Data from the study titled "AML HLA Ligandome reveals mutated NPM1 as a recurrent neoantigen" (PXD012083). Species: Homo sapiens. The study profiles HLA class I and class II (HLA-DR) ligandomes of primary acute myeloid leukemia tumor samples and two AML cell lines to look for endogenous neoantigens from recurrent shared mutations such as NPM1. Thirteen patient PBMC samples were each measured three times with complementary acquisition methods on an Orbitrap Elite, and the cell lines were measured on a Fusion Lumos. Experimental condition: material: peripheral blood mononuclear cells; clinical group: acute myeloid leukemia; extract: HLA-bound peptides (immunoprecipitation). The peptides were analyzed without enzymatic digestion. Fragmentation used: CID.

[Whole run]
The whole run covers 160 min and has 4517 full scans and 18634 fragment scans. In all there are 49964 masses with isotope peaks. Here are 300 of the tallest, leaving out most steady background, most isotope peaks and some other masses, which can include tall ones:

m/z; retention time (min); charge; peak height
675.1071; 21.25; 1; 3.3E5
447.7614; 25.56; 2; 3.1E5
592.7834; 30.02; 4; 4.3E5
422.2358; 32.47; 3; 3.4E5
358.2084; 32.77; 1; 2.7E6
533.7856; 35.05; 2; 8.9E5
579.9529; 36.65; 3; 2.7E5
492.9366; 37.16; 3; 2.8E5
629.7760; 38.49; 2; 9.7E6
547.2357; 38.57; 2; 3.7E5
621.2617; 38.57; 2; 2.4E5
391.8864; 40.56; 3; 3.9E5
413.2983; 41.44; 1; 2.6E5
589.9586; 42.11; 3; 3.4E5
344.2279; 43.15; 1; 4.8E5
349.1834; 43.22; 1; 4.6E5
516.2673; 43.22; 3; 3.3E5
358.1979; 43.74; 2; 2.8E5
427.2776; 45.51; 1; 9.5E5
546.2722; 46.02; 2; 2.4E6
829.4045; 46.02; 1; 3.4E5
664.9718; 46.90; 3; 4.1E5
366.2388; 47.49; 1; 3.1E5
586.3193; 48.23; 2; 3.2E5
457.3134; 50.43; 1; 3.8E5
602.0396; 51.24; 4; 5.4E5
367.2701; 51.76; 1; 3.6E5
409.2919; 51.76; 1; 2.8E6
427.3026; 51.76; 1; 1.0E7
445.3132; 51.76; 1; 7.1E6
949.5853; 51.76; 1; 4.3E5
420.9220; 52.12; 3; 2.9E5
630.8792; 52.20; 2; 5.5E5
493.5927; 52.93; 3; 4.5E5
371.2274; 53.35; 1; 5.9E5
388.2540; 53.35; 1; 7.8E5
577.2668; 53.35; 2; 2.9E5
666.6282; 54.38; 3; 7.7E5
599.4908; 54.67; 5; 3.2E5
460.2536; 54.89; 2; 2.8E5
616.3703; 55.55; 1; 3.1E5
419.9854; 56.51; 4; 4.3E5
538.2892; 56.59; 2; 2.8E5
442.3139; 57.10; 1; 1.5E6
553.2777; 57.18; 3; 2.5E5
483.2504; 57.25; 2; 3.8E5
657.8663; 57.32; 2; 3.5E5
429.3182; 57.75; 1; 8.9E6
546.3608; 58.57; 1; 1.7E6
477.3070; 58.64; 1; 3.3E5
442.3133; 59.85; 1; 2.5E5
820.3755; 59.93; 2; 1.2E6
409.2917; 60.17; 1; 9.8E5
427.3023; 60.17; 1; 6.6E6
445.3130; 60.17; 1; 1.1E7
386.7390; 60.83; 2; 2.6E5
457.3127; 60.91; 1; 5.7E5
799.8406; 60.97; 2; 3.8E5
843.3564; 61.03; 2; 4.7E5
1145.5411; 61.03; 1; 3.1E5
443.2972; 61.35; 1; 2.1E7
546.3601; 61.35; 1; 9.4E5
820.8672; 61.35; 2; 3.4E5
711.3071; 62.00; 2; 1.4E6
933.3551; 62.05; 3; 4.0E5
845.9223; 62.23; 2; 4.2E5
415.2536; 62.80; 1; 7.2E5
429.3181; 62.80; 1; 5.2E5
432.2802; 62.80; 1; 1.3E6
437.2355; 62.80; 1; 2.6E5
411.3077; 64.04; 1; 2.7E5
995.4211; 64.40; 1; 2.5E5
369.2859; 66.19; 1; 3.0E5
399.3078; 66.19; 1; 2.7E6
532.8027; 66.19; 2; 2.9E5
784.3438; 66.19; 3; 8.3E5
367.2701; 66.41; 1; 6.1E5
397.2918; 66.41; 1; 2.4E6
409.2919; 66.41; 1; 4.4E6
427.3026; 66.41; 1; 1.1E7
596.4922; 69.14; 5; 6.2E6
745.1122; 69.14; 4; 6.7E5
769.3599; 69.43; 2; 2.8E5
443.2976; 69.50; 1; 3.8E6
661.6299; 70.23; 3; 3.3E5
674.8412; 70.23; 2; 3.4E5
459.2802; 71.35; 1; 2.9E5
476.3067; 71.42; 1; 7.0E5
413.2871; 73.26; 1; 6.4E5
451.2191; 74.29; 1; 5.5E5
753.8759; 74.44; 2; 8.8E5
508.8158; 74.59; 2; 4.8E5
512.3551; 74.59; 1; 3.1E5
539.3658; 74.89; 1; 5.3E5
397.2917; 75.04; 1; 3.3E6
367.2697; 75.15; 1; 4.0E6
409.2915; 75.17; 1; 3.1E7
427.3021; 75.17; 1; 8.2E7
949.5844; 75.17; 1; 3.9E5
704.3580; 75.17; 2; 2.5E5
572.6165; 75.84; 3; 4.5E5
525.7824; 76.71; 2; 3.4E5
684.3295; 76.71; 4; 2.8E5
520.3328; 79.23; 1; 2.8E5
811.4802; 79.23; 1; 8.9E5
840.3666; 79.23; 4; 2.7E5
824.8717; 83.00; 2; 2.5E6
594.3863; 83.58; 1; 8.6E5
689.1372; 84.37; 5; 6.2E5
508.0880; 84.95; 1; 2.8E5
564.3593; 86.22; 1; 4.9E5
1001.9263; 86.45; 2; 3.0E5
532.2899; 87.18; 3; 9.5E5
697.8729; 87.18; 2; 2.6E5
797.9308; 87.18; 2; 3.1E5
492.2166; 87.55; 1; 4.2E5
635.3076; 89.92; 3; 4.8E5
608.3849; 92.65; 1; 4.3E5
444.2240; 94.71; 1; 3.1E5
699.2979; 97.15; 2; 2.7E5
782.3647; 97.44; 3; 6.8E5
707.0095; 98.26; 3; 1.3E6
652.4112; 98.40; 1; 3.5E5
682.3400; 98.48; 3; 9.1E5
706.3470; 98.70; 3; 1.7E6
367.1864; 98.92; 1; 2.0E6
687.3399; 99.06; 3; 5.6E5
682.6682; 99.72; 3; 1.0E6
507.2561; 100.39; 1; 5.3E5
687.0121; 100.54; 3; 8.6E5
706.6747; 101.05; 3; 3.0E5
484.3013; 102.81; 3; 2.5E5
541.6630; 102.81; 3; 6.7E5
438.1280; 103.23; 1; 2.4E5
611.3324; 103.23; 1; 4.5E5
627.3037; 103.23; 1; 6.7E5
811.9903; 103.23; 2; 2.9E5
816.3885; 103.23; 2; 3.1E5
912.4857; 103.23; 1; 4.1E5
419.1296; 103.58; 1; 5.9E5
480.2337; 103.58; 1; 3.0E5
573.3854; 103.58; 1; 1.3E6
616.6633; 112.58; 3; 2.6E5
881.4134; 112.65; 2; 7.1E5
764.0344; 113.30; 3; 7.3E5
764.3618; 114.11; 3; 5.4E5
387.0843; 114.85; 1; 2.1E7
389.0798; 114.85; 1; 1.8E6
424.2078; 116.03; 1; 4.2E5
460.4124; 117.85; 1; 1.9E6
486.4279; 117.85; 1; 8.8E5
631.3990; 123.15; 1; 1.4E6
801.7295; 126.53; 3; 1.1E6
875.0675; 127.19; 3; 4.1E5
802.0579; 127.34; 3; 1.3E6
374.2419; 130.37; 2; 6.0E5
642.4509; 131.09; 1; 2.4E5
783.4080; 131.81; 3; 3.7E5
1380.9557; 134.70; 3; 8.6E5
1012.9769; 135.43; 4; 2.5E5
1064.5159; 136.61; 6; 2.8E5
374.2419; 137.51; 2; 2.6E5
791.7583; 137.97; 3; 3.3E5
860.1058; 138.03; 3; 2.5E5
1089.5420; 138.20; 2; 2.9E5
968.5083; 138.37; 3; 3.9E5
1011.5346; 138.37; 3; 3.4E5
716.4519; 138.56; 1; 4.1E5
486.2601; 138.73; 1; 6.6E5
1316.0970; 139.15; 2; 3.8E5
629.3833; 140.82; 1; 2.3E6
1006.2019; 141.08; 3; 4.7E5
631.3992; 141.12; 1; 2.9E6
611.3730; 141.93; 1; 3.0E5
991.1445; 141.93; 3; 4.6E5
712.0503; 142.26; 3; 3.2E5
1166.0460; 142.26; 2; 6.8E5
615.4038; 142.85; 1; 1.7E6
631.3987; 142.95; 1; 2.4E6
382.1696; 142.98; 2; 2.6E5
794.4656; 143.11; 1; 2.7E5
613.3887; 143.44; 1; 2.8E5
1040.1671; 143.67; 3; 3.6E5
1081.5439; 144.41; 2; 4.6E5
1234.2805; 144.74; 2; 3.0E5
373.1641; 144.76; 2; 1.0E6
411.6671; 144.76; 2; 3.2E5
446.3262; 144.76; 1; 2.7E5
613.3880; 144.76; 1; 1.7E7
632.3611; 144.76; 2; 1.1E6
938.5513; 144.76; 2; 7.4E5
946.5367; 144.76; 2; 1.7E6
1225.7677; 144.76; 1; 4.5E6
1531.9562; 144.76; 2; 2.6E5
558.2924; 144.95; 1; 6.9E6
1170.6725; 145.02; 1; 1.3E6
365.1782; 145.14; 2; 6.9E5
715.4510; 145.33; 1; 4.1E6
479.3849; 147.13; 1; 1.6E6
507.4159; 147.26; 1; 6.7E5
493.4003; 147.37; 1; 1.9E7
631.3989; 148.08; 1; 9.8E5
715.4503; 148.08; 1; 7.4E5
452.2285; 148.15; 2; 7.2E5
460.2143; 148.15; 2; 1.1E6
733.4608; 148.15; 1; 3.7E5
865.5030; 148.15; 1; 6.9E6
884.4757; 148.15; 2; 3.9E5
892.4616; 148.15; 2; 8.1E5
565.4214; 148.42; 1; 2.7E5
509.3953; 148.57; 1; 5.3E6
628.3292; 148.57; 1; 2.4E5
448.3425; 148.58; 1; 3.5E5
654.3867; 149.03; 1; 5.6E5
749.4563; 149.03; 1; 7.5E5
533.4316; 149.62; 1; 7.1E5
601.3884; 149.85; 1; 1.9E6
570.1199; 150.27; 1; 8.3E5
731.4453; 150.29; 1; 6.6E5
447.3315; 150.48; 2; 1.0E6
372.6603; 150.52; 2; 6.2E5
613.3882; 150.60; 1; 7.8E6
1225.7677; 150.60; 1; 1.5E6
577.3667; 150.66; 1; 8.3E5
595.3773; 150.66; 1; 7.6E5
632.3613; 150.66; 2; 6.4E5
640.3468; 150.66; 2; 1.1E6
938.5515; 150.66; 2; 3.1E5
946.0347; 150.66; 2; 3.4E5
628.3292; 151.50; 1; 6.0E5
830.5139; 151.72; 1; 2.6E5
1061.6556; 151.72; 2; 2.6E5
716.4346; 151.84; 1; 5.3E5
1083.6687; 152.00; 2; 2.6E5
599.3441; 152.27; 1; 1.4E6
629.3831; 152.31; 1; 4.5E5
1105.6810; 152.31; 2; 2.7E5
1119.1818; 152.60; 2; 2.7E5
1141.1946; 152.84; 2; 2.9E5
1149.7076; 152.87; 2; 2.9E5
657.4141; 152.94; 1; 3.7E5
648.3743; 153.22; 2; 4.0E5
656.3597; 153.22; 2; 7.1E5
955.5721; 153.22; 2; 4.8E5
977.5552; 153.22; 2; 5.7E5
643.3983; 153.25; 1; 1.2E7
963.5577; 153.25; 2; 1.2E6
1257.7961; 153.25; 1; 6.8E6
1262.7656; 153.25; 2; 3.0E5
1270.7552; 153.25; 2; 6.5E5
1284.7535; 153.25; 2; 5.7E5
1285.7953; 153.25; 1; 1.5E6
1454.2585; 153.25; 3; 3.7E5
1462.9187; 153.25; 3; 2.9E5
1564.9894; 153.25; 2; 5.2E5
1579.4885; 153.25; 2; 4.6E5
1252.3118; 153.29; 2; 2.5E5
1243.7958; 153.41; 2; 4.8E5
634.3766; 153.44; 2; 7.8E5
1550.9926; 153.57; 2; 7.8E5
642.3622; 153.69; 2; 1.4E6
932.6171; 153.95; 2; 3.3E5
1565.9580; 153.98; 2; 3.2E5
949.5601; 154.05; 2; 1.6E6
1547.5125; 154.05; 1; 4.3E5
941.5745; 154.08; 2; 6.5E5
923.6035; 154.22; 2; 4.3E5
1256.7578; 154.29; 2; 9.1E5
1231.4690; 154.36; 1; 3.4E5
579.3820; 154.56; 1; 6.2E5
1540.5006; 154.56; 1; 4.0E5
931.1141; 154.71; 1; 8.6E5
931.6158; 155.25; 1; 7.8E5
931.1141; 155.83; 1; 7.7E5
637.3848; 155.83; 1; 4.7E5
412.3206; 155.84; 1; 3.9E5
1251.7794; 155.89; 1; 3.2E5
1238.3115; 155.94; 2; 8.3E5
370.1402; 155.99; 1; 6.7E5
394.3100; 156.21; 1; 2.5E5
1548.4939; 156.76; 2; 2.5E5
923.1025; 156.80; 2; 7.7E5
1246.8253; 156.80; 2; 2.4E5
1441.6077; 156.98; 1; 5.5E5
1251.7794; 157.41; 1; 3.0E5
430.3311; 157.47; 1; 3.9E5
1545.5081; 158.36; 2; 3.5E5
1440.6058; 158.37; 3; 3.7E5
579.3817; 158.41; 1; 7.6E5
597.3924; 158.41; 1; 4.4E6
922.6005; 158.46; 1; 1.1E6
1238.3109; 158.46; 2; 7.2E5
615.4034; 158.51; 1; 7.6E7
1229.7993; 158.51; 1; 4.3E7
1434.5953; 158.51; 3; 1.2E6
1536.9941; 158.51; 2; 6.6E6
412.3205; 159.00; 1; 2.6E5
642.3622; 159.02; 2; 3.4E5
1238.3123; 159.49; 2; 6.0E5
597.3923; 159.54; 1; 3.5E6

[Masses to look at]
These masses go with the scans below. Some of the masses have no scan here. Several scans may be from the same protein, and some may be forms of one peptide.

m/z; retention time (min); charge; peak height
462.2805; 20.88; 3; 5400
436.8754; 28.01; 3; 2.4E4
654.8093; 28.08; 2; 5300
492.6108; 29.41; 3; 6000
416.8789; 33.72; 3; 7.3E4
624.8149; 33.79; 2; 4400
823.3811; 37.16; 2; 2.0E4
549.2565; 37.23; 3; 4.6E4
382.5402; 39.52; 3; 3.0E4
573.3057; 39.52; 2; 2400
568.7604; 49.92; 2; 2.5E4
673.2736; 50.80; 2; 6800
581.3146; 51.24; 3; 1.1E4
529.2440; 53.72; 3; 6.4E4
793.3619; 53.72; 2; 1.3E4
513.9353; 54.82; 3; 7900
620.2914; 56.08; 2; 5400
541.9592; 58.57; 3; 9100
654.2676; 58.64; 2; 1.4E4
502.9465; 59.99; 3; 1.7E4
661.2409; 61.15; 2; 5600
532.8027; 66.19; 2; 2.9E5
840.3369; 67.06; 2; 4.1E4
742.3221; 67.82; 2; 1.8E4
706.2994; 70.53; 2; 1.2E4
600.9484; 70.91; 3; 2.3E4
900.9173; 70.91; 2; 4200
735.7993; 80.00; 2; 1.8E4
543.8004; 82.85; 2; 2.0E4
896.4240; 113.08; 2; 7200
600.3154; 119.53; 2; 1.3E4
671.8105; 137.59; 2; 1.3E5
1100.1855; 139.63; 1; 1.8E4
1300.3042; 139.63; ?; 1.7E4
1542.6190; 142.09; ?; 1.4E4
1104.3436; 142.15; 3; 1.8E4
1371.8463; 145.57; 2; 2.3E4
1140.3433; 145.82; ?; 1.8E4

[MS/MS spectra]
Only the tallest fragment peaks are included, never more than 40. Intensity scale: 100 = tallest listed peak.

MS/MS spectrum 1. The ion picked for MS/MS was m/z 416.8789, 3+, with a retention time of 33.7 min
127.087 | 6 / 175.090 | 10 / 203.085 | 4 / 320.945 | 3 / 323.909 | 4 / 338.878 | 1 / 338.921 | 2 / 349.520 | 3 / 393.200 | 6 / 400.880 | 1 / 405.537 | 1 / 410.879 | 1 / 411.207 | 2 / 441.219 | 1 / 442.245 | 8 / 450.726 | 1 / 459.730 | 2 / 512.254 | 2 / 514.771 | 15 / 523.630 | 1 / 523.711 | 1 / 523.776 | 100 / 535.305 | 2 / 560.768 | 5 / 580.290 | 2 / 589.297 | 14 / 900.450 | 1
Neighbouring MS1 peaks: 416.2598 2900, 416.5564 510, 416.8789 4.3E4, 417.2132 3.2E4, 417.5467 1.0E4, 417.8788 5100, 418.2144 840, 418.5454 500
Suggested sequence: AMYSRKAMYK
Match confidence: 99%
Not ruled out: nothing close
Source protein: Large ribosomal subunit protein eL6 (RPL6, Q02878)
Annotation:
- a2, 175.090
- b2, 203.085
- y8+++, 349.520
- y9+++, 393.200
- p-H2O+++, 410.879
- p-NH3+++, 411.207
- y3, 441.219
- y7++, 442.245
- y4, 512.254
- y8-H2O++, 514.771
- y8++, 523.776
- y9-H2O++, 580.290
- y9++, 589.297

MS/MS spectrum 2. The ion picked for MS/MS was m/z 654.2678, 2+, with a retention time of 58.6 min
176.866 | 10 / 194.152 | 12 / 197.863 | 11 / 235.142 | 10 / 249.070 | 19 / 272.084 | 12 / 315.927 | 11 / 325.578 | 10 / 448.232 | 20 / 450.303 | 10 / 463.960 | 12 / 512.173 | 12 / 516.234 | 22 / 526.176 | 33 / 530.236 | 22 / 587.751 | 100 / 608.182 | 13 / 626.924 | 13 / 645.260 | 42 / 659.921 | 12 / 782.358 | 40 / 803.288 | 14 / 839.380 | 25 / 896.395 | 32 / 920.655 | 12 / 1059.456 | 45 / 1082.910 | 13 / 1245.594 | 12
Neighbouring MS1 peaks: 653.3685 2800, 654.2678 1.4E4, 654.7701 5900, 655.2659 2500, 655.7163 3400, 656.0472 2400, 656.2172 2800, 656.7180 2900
Suggested sequence: RGAYGGGYGGYDD
Match confidence: 99%
Not ruled out: nothing close
Source protein: Heterogeneous nuclear ribonucleoprotein H (HNRNPH1, P31943) (or a close relative)
Annotation:
- y2, 249.070
- b4, 448.232
- y5, 526.176
- b11++, 530.236
- b12++, 587.751
- p-H2O++, 645.260
- b8, 782.358
- y8, 803.288
- b9, 839.380
- b10, 896.395
- b11, 1059.456

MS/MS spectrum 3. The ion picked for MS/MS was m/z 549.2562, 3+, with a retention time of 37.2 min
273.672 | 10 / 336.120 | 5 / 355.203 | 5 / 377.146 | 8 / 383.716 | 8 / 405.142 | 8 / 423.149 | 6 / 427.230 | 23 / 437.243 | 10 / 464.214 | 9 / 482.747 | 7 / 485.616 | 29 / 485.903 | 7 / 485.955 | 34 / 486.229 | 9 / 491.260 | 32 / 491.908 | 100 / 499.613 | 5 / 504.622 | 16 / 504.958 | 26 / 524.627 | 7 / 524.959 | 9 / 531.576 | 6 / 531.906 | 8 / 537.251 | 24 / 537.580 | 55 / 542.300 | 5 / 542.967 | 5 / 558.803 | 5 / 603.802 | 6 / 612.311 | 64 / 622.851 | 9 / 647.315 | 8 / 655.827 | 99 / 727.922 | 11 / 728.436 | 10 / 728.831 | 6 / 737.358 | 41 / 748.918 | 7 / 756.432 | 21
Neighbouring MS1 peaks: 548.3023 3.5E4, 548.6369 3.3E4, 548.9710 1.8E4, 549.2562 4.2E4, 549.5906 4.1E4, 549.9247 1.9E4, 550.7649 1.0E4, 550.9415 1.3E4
Suggested sequence: GDYSNQQSGYGKVSR
Match confidence: 99%
Not ruled out: nothing close
Source protein: Heterogeneous nuclear ribonucleoprotein D0 (HNRNPD, Q14103)
Annotation:
- y5++, 273.672
- b3, 336.120
- y6++, 355.203
- y7++, 383.716
- b4-H2O, 405.142
- b4, 423.149
- y8++, 427.230
- y9-NH3++, 482.747
- y9++, 491.260
- y13+++, 491.908
- y11-NH3++, 603.802
- y11++, 612.311
- y12-NH3++, 647.315
- y12++, 655.827
- y13++, 737.358

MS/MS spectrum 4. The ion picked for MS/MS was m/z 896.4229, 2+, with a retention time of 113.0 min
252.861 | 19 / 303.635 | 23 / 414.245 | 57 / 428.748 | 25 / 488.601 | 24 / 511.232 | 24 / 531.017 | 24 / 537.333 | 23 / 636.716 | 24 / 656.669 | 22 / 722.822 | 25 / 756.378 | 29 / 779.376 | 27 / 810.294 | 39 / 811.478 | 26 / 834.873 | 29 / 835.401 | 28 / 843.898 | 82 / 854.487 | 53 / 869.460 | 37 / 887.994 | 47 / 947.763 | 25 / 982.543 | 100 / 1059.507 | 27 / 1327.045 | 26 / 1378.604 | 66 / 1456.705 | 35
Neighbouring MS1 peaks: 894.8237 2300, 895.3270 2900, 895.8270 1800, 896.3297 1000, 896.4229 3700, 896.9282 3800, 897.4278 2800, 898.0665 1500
Suggested sequence: SRGIPNMLLSEEETES
Match confidence: 90%
Not ruled out: nothing close
Source protein: Multifunctional methyltransferase subunit TRM112-like protein (TRMT112, Q9UI30)
Annotation:
- b4, 414.245
- b7, 756.378
- b14++, 779.376
- y7, 810.294
- b15++, 843.898
- b8, 869.460
- b9, 982.543
- y12, 1378.604
- b13, 1456.705

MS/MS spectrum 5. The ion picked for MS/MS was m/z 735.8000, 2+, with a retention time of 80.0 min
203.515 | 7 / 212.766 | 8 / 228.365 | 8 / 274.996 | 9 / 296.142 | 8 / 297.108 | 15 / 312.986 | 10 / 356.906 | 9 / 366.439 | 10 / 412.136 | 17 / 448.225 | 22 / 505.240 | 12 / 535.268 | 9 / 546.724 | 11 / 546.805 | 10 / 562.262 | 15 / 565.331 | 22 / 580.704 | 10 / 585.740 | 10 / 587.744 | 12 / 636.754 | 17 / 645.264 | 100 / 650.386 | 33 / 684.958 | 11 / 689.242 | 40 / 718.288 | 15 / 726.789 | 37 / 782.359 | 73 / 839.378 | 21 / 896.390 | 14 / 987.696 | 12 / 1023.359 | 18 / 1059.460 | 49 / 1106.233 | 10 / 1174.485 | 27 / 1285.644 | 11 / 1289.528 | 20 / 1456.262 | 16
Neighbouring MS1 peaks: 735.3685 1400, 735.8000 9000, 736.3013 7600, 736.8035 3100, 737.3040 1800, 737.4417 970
Relative to scan 2, this peptide measures about 163.06 Da heavier. Shared peaks include scan 2's b4, b8, b9, b10, b11 and b12++. Moved by the same mass: scan 2's y2 to 412.136 (y3 here), y5 to 689.242 (y6 here).
Suggested sequence: RGAYGGGYGGYDDY
Match confidence: 99%
Not ruled out: nothing close
Source protein: Heterogeneous nuclear ribonucleoprotein H (HNRNPH1, P31943) (or a close relative)
Annotation:
- y2, 297.108
- y3, 412.136
- b4, 448.225
- b6, 562.262
- b12++, 587.744
- b13-NH3++, 636.754
- b13++, 645.264
- y6, 689.242
- p-H2O++, 726.789
- b8, 782.359
- b9, 839.378
- b10, 896.390
- y10, 1023.359
- b11, 1059.460
- b12, 1174.485
- b13, 1289.528

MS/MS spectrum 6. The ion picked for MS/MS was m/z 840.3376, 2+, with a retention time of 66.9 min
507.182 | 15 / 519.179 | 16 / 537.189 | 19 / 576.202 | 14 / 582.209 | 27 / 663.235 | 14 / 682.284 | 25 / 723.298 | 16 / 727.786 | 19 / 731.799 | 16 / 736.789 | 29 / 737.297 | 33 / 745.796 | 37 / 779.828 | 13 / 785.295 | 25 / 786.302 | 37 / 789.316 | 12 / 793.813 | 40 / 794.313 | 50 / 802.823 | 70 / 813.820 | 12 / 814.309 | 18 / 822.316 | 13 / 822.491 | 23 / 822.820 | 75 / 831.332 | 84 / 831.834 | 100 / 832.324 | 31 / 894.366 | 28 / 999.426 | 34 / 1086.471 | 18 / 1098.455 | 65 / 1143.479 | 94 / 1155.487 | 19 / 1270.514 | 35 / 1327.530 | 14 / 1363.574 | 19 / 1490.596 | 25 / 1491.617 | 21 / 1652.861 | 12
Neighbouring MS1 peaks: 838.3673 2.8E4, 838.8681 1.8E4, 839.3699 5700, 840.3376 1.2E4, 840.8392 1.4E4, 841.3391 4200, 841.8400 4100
Suggested sequence: GGSDGYGSGRGFGDGYNG
Match confidence: 99%
Not ruled out: nothing close
Source protein: Heterogeneous nuclear ribonucleoproteins A2/B1 (HNRNPA2B1, P22626)
Annotation:
- y5-H2O, 507.182
- b6-H2O, 519.179
- b6, 537.189
- b7-H2O, 576.202
- y6, 582.209
- b8-H2O, 663.235
- y14++, 682.284
- b16-H2O++, 736.789
- b16-NH3++, 737.297
- b16++, 745.796
- y8, 786.302
- b17-H2O++, 793.813
- b17-NH3++, 794.313
- b17++, 802.823
- p-H2O++, 831.332
- p-NH3++, 831.834
- b10, 894.366
- y10, 999.426
- y11, 1086.471
- b12, 1098.455
- y12, 1143.479
- b13, 1155.487
- b14, 1270.514
- b15, 1327.530
- y14, 1363.574
- b16, 1490.596

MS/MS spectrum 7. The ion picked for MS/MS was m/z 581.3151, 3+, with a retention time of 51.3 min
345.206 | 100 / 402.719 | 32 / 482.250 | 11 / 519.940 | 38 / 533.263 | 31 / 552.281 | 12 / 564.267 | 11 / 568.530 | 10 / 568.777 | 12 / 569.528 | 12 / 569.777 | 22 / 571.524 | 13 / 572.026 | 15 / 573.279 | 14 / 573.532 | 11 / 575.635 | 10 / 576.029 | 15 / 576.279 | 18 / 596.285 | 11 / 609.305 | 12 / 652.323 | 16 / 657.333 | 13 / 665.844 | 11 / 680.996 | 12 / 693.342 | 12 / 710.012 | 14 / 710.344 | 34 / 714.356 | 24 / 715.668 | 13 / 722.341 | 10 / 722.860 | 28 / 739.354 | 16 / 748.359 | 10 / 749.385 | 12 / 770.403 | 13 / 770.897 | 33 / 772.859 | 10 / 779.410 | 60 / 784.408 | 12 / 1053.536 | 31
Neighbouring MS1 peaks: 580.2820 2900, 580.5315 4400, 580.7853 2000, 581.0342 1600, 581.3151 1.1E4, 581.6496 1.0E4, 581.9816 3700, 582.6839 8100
Suggested sequence: AIINSGPREDSTRIGR
Match confidence: 90%
Not ruled out: nothing close
Source protein: Small ribosomal subunit protein uS7 (RPS5, P46782)
Annotation:
- y6++, 345.206
- y7++, 402.719
- y13+++, 482.250
- y14+++, 519.940
- p-NH3+++, 575.635
- y12-NH3++, 657.333
- y12++, 665.844
- y13-NH3++, 714.356
- y13++, 722.860
- y14-H2O++, 770.403
- y14-NH3++, 770.897
- y14++, 779.410
- b15++, 784.408
- b10, 1053.536

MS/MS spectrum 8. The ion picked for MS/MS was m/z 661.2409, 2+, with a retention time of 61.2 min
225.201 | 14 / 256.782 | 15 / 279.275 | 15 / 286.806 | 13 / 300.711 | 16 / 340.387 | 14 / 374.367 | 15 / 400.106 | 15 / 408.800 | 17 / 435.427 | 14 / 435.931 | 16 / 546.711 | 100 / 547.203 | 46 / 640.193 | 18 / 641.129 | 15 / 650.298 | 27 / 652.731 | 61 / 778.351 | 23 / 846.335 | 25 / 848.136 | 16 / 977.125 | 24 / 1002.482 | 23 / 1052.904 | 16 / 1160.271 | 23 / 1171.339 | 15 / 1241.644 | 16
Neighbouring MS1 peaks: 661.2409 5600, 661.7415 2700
Suggested sequence: no confident match

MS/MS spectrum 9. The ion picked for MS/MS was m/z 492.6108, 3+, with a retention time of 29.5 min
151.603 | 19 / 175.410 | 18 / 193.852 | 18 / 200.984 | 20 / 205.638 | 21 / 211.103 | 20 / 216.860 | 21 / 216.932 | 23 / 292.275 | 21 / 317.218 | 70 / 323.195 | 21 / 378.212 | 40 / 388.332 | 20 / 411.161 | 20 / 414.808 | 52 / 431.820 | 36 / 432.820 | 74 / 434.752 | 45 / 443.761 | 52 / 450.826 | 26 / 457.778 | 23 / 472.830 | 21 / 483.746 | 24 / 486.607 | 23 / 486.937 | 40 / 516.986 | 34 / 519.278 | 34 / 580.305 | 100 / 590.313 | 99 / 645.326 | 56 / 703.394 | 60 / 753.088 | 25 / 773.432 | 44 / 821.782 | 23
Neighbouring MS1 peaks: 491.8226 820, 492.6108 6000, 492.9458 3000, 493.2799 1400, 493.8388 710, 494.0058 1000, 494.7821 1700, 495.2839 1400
Suggested sequence: TRTQGTKIASDGLK
Match confidence: 90%
Not ruled out: nothing close
Source protein: Small ribosomal subunit protein eS1 (RPS3A, P61247)
Annotation:
- y3, 317.218
- b7-H2O++, 378.212
- b8-H2O++, 434.752
- b8++, 443.761
- y9-H2O++, 457.778
- p-H2O+++, 486.607
- p-NH3+++, 486.937
- y5, 519.278
- b11++, 580.305
- y6, 590.313
- b6, 645.326
- y7, 703.394
- b7, 773.432

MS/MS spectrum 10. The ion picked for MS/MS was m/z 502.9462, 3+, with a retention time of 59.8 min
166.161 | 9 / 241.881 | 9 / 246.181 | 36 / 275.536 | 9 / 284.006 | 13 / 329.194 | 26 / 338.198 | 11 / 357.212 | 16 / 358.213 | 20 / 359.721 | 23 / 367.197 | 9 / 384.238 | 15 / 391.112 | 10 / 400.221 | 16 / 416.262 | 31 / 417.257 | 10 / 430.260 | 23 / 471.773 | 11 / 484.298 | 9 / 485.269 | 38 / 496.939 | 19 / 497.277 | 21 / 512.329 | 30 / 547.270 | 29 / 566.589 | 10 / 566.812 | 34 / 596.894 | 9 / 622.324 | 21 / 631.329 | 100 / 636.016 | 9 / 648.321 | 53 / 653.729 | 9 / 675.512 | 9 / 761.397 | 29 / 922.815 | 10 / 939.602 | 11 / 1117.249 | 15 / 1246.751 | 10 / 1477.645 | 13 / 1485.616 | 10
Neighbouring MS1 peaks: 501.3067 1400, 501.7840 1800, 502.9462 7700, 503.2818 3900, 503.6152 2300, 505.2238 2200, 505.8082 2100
Suggested sequence: NRLKYALTGDEVK
Match confidence: 99%
Not ruled out: nothing close
Source protein: Small ribosomal subunit protein eS4, X isoform (RPS4X, P62701) (or a close relative)
Annotation:
- y2, 246.181
- b5-H2O++, 329.194
- b5++, 338.198
- y3-H2O, 357.212
- b3, 384.238
- b7++, 430.260
- b8-H2O++, 471.773
- p-H2O+++, 496.939
- p-NH3+++, 497.277
- b4, 512.329
- y5, 547.270
- b10++, 566.812
- b11-H2O++, 622.324
- b11++, 631.329
- y6, 648.321
- y7, 761.397

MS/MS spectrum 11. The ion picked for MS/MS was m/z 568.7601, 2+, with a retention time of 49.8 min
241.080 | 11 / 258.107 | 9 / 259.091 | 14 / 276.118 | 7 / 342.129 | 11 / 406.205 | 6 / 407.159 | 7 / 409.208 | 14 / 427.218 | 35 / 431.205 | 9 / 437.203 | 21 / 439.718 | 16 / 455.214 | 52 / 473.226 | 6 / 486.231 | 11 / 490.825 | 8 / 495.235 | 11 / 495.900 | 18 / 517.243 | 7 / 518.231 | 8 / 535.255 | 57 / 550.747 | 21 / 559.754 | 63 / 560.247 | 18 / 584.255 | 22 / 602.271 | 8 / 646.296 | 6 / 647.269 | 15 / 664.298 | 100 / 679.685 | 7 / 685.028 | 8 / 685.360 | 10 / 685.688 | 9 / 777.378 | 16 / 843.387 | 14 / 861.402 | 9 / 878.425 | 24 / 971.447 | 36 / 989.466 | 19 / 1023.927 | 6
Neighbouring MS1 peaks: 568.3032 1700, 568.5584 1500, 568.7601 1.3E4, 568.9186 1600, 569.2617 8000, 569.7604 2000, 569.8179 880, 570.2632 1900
Suggested sequence: EETIEKMQE
Match confidence: 99%
Not ruled out: nothing close
Source protein: Large ribosomal subunit protein uL24 (RPL26, P61254)
Annotation:
- b2-H2O, 241.080
- y2-H2O, 258.107
- b2, 259.091
- y2, 276.118
- b3-H2O, 342.129
- y3, 407.159
- b7++, 431.205
- y7++, 439.718
- b4-H2O, 455.214
- b4, 473.226
- b8-H2O++, 486.231
- b8++, 495.235
- y4-H2O, 517.243
- y4-NH3, 518.231
- y4, 535.255
- p-H2O++, 559.754
- p-NH3++, 560.247
- b5-H2O, 584.255
- b5, 602.271
- y5-H2O, 646.296
- y5-NH3, 647.269
- y5, 664.298
- y6, 777.378
- b7-H2O, 843.387
- b7, 861.402
- y7, 878.425
- b8-H2O, 971.447
- b8, 989.466

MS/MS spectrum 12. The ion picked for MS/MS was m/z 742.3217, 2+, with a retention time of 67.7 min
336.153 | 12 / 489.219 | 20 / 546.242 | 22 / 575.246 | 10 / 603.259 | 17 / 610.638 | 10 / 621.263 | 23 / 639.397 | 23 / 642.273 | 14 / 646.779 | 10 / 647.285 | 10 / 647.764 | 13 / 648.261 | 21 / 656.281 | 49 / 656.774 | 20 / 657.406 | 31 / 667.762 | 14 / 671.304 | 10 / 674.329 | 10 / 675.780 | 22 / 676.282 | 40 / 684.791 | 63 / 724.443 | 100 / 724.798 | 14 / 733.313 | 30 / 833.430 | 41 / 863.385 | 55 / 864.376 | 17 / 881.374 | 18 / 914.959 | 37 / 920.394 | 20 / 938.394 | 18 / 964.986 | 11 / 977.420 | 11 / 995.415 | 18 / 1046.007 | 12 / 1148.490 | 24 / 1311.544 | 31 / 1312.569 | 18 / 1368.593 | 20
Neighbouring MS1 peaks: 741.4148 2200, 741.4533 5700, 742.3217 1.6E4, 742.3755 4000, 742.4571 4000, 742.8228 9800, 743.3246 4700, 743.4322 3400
Suggested sequence: SRNMGGPYGGGNYGP
Match confidence: 99%
Not ruled out: nothing close
Source protein: Heterogeneous nuclear ribonucleoproteins A2/B1 (HNRNPA2B1, P22626)
Annotation:
- y3, 336.153
- b4, 489.219
- b5, 546.242
- b6, 603.259
- y7, 621.263
- b13-H2O++, 647.285
- b13-NH3++, 647.764
- b13-NH3++ iso1, 648.261
- b13++, 656.281
- b14-H2O++, 675.780
- b14-NH3++, 676.282
- b14++, 684.791
- p-H2O++, 733.313
- b8, 863.385
- y9, 881.374
- b9, 920.394
- y10, 938.394
- b10, 977.420
- y11, 995.415
- b12, 1148.490
- b13, 1311.544
- b14, 1368.593

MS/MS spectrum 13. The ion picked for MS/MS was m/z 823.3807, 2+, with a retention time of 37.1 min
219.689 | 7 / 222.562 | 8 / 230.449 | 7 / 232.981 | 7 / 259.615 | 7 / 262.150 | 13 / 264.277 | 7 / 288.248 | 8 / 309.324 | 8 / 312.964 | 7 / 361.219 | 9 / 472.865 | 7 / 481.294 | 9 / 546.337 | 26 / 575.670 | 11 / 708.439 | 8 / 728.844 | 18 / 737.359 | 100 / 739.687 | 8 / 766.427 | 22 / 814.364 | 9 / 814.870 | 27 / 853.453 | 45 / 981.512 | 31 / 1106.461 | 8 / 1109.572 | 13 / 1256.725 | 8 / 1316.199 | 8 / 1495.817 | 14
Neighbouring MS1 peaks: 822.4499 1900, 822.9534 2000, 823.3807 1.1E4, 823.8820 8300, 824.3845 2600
Suggested sequence: GDYSNQQSGYGKVSR
Match confidence: 99%
Not ruled out: nothing close
Source protein: Heterogeneous nuclear ribonucleoprotein D0 (HNRNPD, Q14103)
Annotation:
- y2, 262.150
- y3, 361.219
- y5, 546.337
- y13-NH3++, 728.844
- y13++, 737.359
- y7, 766.427
- p-NH3++, 814.870
- y8, 853.453
- y9, 981.512
- y10, 1109.572

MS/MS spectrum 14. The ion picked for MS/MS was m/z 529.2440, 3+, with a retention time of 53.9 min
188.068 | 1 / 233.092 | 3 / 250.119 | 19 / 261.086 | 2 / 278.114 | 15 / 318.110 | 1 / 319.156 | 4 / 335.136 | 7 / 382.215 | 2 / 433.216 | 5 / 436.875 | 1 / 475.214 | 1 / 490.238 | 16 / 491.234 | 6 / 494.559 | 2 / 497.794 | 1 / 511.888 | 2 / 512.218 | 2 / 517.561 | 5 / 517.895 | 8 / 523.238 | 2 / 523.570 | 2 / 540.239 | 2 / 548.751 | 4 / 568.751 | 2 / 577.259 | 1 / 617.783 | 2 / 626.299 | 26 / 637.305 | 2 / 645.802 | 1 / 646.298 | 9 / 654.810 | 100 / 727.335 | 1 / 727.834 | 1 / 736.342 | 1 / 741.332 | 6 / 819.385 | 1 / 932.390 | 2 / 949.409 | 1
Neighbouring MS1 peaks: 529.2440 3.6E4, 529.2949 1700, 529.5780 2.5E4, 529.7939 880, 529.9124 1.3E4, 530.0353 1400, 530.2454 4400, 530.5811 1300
Suggested sequence: NYGPMKSGNFGGSRN
Match confidence: 99%
Not ruled out: nothing close
Source protein: Heterogeneous nuclear ribonucleoproteins A2/B1 (HNRNPA2B1, P22626)
Annotation:
- a2, 250.119
- b2-NH3, 261.086
- b2, 278.114
- b3-NH3, 318.110
- y6++, 319.156
- b3, 335.136
- y4, 433.216
- y13+++, 436.875
- b9++, 475.214
- y5, 490.238
- p-H2O+++, 523.238
- p-NH3+++, 523.570
- b10-NH3++, 540.239
- b10++, 548.751
- b11-NH3++, 568.751
- b11++, 577.259
- y12-NH3++, 617.783
- y12++, 626.299
- y6, 637.305
- y13-H2O++, 645.802
- y13-NH3++, 646.298
- y13++, 654.810
- b14++, 727.335
- y14-NH3++, 727.834
- y14++, 736.342
- b9-NH3, 932.390

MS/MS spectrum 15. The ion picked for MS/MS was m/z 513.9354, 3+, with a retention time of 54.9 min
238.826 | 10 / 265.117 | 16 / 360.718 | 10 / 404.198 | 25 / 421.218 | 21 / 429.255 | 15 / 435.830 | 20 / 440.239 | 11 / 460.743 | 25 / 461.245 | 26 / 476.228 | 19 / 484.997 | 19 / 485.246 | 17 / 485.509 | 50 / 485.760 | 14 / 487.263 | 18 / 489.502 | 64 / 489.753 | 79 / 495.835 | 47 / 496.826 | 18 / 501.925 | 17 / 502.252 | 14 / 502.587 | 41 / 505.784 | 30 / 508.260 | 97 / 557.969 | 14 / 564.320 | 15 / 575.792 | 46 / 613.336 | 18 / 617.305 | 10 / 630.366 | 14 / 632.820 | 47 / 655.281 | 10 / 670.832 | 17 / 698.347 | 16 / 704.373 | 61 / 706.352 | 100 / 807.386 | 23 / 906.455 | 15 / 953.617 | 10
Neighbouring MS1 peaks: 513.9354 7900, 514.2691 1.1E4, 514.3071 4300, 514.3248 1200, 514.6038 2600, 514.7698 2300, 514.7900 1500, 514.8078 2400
Suggested sequence: KFNPFVTSDRSKN
Match confidence: 99%
Not ruled out: nothing close
Source protein: Large ribosomal subunit protein uL24 (RPL26, P61254) (or a close relative)
Annotation:
- y7++, 404.198
- b8++, 461.245
- b4, 487.263
- p-NH3+++, 508.260
- y10++, 575.792
- b5-NH3, 617.305
- y11++, 632.820
- b12++, 704.373
- y6, 706.352
- y7, 807.386
- y8, 906.455

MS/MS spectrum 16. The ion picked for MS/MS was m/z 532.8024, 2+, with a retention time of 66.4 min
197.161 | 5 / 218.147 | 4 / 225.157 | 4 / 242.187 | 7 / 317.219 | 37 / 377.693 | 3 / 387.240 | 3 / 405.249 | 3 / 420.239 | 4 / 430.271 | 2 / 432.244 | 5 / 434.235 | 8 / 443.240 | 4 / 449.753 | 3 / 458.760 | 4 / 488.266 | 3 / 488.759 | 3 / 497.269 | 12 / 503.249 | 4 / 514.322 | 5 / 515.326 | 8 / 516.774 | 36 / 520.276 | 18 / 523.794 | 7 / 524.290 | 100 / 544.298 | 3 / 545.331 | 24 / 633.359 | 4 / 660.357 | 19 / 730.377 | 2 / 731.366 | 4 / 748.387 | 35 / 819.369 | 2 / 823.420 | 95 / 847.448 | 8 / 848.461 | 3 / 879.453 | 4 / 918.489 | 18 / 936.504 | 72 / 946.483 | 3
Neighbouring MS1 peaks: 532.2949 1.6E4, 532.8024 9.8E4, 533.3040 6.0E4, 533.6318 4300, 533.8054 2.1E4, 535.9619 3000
Suggested sequence: KLYDIDVAK
Match confidence: 99%
Not ruled out: nothing close
Source protein: Large ribosomal subunit protein uL23 (RPL23A, P62750)
Annotation:
- y2, 218.147
- b2-NH3, 225.157
- b2, 242.187
- y3, 317.219
- b3-H2O, 387.240
- b3, 405.249
- y4, 432.244
- b4-NH3, 503.249
- b4, 520.276
- p-H2O++, 523.794
- p-NH3++, 524.290
- y5, 545.331
- b5, 633.359
- y6, 660.357
- b6-H2O, 730.377
- b6-NH3, 731.366
- b6, 748.387
- y7, 823.420
- b7, 847.448
- b8, 918.489
- y8, 936.504

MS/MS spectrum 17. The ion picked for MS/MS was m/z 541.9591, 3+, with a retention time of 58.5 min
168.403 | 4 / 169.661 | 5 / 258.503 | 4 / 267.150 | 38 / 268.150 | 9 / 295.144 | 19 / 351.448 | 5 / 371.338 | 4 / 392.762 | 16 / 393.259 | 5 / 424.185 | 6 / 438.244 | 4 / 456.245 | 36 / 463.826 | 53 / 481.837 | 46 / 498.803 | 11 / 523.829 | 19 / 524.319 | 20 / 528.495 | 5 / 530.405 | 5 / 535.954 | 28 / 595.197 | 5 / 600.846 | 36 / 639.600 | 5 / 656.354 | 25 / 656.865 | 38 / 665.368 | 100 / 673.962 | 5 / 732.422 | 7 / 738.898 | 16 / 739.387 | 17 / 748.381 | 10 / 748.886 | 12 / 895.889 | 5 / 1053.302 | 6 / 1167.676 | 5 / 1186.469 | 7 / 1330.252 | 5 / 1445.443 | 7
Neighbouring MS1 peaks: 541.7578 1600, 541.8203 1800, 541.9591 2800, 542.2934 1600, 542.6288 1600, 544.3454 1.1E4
Suggested sequence: FFEGFPDKQPRKK
Match confidence: 99%
Not ruled out: nothing close
Source protein: Protein S100-A4 (S100A4, P26447)
Annotation:
- a2, 267.150
- b2, 295.144
- y6++, 392.762
- b3, 424.185
- y8++, 498.803
- p-H2O+++, 535.954
- y10++, 600.846
- y11-H2O++, 656.354
- y11-NH3++, 656.865
- y11++, 665.368
- y12++, 738.898
- b12++, 739.387

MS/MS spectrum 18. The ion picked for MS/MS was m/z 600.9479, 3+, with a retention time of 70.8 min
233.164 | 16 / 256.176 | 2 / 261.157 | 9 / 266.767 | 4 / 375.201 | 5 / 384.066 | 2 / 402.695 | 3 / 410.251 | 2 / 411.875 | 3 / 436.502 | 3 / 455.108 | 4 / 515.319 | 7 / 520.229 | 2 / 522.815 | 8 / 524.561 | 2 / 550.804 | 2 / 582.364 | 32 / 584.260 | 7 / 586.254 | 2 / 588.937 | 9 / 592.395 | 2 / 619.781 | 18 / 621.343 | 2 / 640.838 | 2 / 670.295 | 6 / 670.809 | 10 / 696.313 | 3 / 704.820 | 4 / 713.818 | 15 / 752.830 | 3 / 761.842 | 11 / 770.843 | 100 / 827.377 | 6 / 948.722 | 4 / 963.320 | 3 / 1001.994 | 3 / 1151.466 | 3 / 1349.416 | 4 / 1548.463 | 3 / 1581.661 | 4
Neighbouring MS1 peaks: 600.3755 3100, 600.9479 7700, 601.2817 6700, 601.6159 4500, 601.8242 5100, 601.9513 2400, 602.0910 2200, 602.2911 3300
Suggested sequence: FLNSTAGASGGAYEHRY
Match confidence: 90%
Not ruled out: nothing close
Source protein: Heterogeneous nuclear ribonucleoprotein H (HNRNPH1, P31943)
Annotation:
- a2, 233.164
- b2, 261.157
- b3, 375.201
- y9++, 520.229
- y11++, 584.260
- y12++, 619.781
- y13++, 670.295
- y14-H2O++, 704.820
- y14++, 713.818
- y15-H2O++, 761.842
- y15++, 770.843
- y16++, 827.377

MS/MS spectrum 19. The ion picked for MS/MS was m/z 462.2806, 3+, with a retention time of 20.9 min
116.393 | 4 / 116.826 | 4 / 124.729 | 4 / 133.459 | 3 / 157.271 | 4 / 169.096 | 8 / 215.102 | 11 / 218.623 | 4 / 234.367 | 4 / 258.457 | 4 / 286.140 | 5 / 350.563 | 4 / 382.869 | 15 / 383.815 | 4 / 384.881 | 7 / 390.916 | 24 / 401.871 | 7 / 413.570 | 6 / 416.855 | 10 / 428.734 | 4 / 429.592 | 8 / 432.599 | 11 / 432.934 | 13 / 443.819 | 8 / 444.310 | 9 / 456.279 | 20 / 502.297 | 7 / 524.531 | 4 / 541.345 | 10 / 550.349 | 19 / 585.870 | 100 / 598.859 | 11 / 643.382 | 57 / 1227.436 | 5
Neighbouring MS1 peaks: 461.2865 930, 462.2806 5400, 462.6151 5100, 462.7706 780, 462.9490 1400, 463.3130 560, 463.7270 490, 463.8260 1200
Suggested sequence: VDAGGKVKKGNLKA
Match confidence: 90%
Not ruled out: nothing close
Source protein: Large ribosomal subunit protein eL6 (RPL6, Q02878)
Annotation:
- b2, 215.102
- b3, 286.140
- y12+++, 390.916
- p-H2O+++, 456.279
- y5, 502.297
- y11++, 550.349
- y12++, 585.870
- y13++, 643.382

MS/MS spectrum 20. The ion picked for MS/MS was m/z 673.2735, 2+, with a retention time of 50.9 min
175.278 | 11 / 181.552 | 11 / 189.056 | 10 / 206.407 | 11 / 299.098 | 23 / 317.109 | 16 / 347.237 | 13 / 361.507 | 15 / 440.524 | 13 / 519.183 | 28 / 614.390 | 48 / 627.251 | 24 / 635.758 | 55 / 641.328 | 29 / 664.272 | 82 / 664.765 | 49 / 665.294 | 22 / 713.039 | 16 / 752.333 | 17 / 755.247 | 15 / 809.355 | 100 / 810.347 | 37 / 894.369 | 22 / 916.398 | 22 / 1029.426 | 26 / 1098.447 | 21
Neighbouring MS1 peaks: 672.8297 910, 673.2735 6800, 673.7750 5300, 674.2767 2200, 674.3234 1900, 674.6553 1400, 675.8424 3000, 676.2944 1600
Compared with scan 6, this peptide measures about 334.13 Da lighter. Recurring here: scan 6's b10 and b12. Shifted by that mass, divided by the ion's charge: that scan's b17++ to 635.758 (b14++ here), y10 to 665.294 (y7 here), y11 to 752.333 (y8 here), y12 to 809.355 (y9 here), y14 to 1029.426 (y11 here).
Suggested sequence: GGSDGYGSGRGFGDG
Match confidence: 99%
Not ruled out: nothing close
Source protein: Heterogeneous nuclear ribonucleoproteins A2/B1 (HNRNPA2B1, P22626)
Annotation:
- b4-H2O, 299.098
- b4, 317.109
- b6-H2O, 519.183
- b14-NH3++, 627.251
- b14++, 635.758
- p-H2O++, 664.272
- p-NH3++, 664.765
- y7, 665.294
- y8, 752.333
- y9, 809.355
- b10, 894.369
- y11, 1029.426
- b12, 1098.447

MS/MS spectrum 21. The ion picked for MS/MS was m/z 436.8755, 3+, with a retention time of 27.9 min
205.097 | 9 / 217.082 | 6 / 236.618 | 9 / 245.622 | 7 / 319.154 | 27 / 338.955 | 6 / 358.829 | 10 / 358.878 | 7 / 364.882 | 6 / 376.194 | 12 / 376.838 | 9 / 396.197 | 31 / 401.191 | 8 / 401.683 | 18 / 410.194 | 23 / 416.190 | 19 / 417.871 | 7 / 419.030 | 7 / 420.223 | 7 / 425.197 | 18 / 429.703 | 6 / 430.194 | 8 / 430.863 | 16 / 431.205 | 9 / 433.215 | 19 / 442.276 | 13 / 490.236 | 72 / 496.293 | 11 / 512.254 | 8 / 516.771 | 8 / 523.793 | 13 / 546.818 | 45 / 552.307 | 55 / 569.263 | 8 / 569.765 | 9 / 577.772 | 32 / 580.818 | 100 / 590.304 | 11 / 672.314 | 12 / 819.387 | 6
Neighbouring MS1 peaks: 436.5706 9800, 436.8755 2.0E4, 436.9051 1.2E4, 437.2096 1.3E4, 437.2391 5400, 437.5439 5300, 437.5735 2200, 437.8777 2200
Compared with scan 14, the neutral mass is about 277.11 Da lighter. The peaks in common include scan 14's y4, y5 and y6++. Shifted by that mass, divided by the ion's charge: scan 14's b10++ to 410.194 (b8++ here).
Suggested sequence: GPMKSGNFGGSRN
Match confidence: 99%
Not ruled out: nothing close
Source protein: Heterogeneous nuclear ribonucleoproteins A2/B1 (HNRNPA2B1, P22626)
Annotation:
- int. FG, 205.097
- y5-H2O++, 236.618
- y5++, 245.622
- y6++, 319.154
- y3, 376.194
- b8-H2O++, 401.191
- b8-NH3++, 401.683
- b8++, 410.194
- y4-NH3, 416.190
- y12+++, 417.871
- b9-H2O++, 429.703
- b9-NH3++, 430.194
- y4, 433.215
- y5, 490.236
- y10++, 512.254
- y11-NH3++, 569.263
- y11-NH3++ iso1, 569.765
- y11++, 577.772
- b7, 672.314
- b8, 819.387

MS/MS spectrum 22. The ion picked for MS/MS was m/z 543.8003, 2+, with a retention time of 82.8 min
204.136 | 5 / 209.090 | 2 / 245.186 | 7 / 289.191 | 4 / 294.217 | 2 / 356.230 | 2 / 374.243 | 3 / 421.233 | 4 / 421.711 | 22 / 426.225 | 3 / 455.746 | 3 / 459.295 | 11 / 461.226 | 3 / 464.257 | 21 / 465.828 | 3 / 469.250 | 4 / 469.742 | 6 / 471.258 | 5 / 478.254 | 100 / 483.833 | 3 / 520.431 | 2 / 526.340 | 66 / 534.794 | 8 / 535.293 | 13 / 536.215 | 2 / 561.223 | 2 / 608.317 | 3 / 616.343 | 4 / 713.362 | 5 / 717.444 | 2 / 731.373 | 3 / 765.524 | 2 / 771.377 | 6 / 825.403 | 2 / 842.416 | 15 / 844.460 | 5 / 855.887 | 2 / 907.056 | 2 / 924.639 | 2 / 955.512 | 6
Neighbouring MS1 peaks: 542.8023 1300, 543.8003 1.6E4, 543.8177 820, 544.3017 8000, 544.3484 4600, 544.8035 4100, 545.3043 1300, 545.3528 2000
Suggested sequence: NKLDHYAII
Match confidence: 99%
Not ruled out: nothing close
Source protein: Large ribosomal subunit protein uL23 (RPL23A, P62750)
Annotation:
- y2, 245.186
- b3, 356.230
- b7++, 421.711
- b8-H2O++, 469.250
- b8-NH3++, 469.742
- b4, 471.258
- b8++, 478.254
- p-H2O++, 534.794
- p-NH3++, 535.293
- b5, 608.317
- y5, 616.343
- y6-H2O, 713.362
- y6, 731.373
- b6, 771.377
- b7, 842.416
- y7, 844.460
- b8, 955.512

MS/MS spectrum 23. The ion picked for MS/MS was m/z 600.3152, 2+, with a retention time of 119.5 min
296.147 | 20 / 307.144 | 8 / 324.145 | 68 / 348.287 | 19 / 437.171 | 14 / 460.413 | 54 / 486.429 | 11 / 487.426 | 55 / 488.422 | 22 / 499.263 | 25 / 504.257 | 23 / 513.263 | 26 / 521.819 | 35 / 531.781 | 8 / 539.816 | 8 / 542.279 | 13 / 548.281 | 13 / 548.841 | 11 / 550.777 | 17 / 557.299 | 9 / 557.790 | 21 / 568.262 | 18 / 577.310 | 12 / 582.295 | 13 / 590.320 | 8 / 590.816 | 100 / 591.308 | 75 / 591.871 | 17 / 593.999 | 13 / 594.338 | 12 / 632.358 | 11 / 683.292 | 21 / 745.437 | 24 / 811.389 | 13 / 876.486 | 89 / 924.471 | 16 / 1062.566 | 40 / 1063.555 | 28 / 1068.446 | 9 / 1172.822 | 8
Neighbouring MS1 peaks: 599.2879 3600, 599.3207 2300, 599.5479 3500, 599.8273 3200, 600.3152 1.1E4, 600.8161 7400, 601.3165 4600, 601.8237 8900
Suggested sequence: HWMLDKLTGV
Match confidence: 99%
Not ruled out: nothing close
Source protein: Small ribosomal subunit protein eS4, X isoform (RPS4X, P62701) (or a close relative)
Annotation:
- a2, 296.147
- b2, 324.145
- b3-H2O, 437.171
- b8-H2O++, 504.257
- b8++, 513.263
- y9++, 531.781
- b4, 568.262
- p-H2O++, 591.308
- y6, 632.358
- b5, 683.292
- y7, 745.437
- b6, 811.389
- y8, 876.486
- b7, 924.471
- y9, 1062.566

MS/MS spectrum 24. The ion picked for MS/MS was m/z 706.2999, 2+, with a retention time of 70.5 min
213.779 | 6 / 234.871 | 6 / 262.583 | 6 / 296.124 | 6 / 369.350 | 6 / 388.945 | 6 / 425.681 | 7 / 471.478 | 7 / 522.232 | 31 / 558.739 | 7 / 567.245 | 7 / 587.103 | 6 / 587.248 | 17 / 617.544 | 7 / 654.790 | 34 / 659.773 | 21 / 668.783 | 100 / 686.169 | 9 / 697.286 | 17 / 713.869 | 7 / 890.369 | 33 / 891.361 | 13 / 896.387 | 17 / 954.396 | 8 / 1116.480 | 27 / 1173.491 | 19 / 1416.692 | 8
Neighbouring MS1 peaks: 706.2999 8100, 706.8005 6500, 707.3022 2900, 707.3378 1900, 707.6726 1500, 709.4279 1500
Suggested sequence: YDSRPGGYGYGYG
Match confidence: 99%
Not ruled out: nothing close
Source protein: RNA-binding protein 3 (RBM3, P98179)
Annotation:
- y3, 296.124
- b4, 522.232
- b10++, 558.739
- y11++, 567.245
- b11++, 587.248
- b12-H2O++, 659.773
- b12++, 668.783
- p-H2O++, 697.286
- y9, 890.369
- b8, 896.387
- b10, 1116.480
- b11, 1173.491

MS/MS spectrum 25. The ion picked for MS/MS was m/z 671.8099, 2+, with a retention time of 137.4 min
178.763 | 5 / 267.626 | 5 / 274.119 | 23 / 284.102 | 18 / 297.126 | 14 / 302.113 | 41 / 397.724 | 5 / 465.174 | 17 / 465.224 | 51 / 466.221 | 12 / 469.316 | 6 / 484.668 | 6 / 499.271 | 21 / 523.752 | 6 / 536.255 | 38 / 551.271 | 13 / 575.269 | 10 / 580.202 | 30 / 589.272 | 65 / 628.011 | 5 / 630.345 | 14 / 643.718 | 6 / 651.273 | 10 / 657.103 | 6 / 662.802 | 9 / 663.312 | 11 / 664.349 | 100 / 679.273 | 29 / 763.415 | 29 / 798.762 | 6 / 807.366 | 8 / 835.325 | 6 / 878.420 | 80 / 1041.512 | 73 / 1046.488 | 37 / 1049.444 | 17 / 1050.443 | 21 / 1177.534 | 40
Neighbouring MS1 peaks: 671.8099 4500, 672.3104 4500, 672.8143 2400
Suggested sequence: DWYDVKAPAMF
Match confidence: 99%
Not ruled out: nothing close
Source protein: Small ribosomal subunit protein eS1 (RPS3A, P61247)
Annotation:
- a2, 274.119
- b2-H2O, 284.102
- y2, 297.126
- b2, 302.113
- b3, 465.174
- y4, 465.224
- b9++, 523.752
- y5, 536.255
- b4, 580.202
- b10++, 589.272
- a5, 651.273
- p-H2O++, 662.802
- y6, 664.349
- b5, 679.273
- y7, 763.415
- b6, 807.366
- b7, 878.420
- y9, 1041.512
- b9, 1046.488
- b10, 1177.534

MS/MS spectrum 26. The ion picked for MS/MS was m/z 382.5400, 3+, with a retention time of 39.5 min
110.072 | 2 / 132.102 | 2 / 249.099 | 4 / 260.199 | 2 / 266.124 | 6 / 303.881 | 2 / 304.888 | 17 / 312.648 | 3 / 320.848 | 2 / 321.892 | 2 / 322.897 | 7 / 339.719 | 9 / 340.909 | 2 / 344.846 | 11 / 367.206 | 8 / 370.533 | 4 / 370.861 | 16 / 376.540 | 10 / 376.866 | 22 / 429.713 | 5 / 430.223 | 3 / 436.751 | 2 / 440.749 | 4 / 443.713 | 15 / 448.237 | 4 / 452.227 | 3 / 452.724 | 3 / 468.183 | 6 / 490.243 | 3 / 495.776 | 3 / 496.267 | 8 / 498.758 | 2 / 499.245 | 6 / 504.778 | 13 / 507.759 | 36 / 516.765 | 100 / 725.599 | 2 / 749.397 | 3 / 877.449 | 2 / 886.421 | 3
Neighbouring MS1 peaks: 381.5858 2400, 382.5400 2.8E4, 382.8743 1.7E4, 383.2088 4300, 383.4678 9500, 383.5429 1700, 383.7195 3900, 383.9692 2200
Suggested sequence: HQSDRYVKI
Match confidence: 99%
Not ruled out: nothing close
Source protein: Large ribosomal subunit protein eL32 (RPL32, P62910)
Annotation:
- immonium H, 110.072
- y1, 132.102
- b2-NH3, 249.099
- y2, 260.199
- b2, 266.124
- b5++, 312.648
- y5++, 339.719
- p-H2O+++, 376.540
- p-NH3+++, 376.866
- y7++, 440.749
- b7++, 443.713
- b4, 468.183
- y8-H2O++, 495.776
- y8-NH3++, 496.267
- b8-H2O++, 498.758
- b8-NH3++, 499.245
- y8++, 504.778
- b8++, 507.759
- b7, 886.421

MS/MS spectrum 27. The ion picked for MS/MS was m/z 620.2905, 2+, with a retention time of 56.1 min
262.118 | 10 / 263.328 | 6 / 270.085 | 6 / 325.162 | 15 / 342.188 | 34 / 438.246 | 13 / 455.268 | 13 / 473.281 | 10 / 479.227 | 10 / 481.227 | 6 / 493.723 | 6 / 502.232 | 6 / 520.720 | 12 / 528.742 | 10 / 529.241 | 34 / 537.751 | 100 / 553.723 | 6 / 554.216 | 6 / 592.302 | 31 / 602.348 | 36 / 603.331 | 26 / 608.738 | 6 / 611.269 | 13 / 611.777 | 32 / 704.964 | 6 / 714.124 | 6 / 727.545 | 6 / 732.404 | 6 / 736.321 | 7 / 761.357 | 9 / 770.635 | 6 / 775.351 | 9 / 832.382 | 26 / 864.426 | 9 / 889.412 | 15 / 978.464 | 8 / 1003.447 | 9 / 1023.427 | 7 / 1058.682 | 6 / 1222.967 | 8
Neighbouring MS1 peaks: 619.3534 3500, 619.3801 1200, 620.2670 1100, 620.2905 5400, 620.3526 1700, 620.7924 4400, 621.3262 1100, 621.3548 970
Suggested sequence: NFNKEQQNAF
Match confidence: 99%
Not ruled out: nothing close
Source protein: Immunoglobulin G-binding protein A (spa, P38507, Staphylococcus aureus), a common contaminant
Annotation:
- b2, 262.118
- y4, 479.227
- y8-NH3++, 481.227
- b8-NH3++, 493.723
- b8++, 502.232
- b9-H2O++, 528.742
- b9-NH3++, 529.241
- b9++, 537.751
- p-NH3++, 611.777
- y6, 736.321
- b6, 761.357
- y7, 864.426
- b7, 889.412
- y8, 978.464
- b8, 1003.447

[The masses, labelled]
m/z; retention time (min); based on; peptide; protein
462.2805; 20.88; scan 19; VDAGGKVKKGNLKA; RPL6
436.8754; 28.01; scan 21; GPMKSGNFGGSRN; HNRNPA2B1
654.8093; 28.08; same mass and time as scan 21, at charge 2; GPMKSGNFGGSRN; HNRNPA2B1
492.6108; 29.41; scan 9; TRTQGTKIASDGLK; RPS3A
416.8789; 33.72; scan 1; AMYSRKAMYK; RPL6
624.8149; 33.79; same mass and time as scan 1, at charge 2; AMYSRKAMYK; RPL6
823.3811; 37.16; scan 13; GDYSNQQSGYGKVSR; HNRNPD
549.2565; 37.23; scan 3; GDYSNQQSGYGKVSR; HNRNPD
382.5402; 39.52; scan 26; HQSDRYVKI; RPL32
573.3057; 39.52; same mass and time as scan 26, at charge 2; HQSDRYVKI; RPL32
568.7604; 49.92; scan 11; EETIEKMQE; RPL26
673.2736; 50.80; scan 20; GGSDGYGSGRGFGDG; HNRNPA2B1
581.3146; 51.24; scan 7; AIINSGPREDSTRIGR; RPS5
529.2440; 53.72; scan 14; NYGPMKSGNFGGSRN; HNRNPA2B1
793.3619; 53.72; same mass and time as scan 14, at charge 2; NYGPMKSGNFGGSRN; HNRNPA2B1
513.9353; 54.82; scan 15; KFNPFVTSDRSKN; RPL26 (or a close relative)
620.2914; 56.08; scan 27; NFNKEQQNAF; spa of Staphylococcus aureus, a contaminant
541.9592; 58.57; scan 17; FFEGFPDKQPRKK; S100A4
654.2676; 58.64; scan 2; RGAYGGGYGGYDD; HNRNPH1 (or a close relative)
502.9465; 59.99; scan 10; NRLKYALTGDEVK; RPS4X (or a close relative)
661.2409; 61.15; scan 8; no label; -
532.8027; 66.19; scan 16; KLYDIDVAK; RPL23A
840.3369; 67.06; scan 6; GGSDGYGSGRGFGDGYNG; HNRNPA2B1
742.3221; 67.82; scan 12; SRNMGGPYGGGNYGP; HNRNPA2B1
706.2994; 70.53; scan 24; YDSRPGGYGYGYG; RBM3
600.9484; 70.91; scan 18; FLNSTAGASGGAYEHRY; HNRNPH1
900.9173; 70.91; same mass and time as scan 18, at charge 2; FLNSTAGASGGAYEHRY; HNRNPH1
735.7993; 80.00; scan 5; RGAYGGGYGGYDDY; HNRNPH1 (or a close relative)
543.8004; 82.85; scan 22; NKLDHYAII; RPL23A
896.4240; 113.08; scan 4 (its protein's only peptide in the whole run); SRGIPNMLLSEEETES; TRMT112 (rests on one peptide)
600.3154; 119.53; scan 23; HWMLDKLTGV; RPS4X (or a close relative)
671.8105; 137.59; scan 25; DWYDVKAPAMF; RPS3A
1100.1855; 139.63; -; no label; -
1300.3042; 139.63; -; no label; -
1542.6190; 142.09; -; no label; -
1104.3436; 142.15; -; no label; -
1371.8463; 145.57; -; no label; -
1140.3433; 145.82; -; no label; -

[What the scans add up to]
- Scans 1 and 19: 2 peptides of Large ribosomal subunit protein eL6 (RPL6, Q02878). These scans cover residues 21-34 and 61-70 of its 288 residues.
- Scans 2, 5 and 18: 3 peptides of Heterogeneous nuclear ribonucleoprotein H (HNRNPH1, P31943). These scans cover residues 233-246 and 360-376 of its 449 residues. 2 of the peptides could also come from a close relative.
- Scans 6, 12, 14, 20 and 21: 5 peptides of Heterogeneous nuclear ribonucleoproteins A2/B1 (HNRNPA2B1, P22626). These scans cover residues 229-246 and 312-338 of its 353 residues.
- Scans 9 and 25: 2 peptides of Small ribosomal subunit protein eS1 (RPS3A, P61247). These scans cover residues 29-39 and 50-63 of its 264 residues.
- Scans 10 and 23: 2 peptides of Small ribosomal subunit protein eS4, X isoform (RPS4X, P62701). These scans cover residues 17-26 and 50-62 of its 263 residues. Each could also come from a close relative.
- Scans 11 and 15: 2 peptides of Large ribosomal subunit protein uL24 (RPL26, P61254). These scans cover residues 2-14 and 137-145 of its 145 residues. 1 of the peptides could also come from a close relative.
- Scans 16 and 22: 2 peptides of Large ribosomal subunit protein uL23 (RPL23A, P62750). These scans cover residues 69-77 and 115-123 of its 156 residues.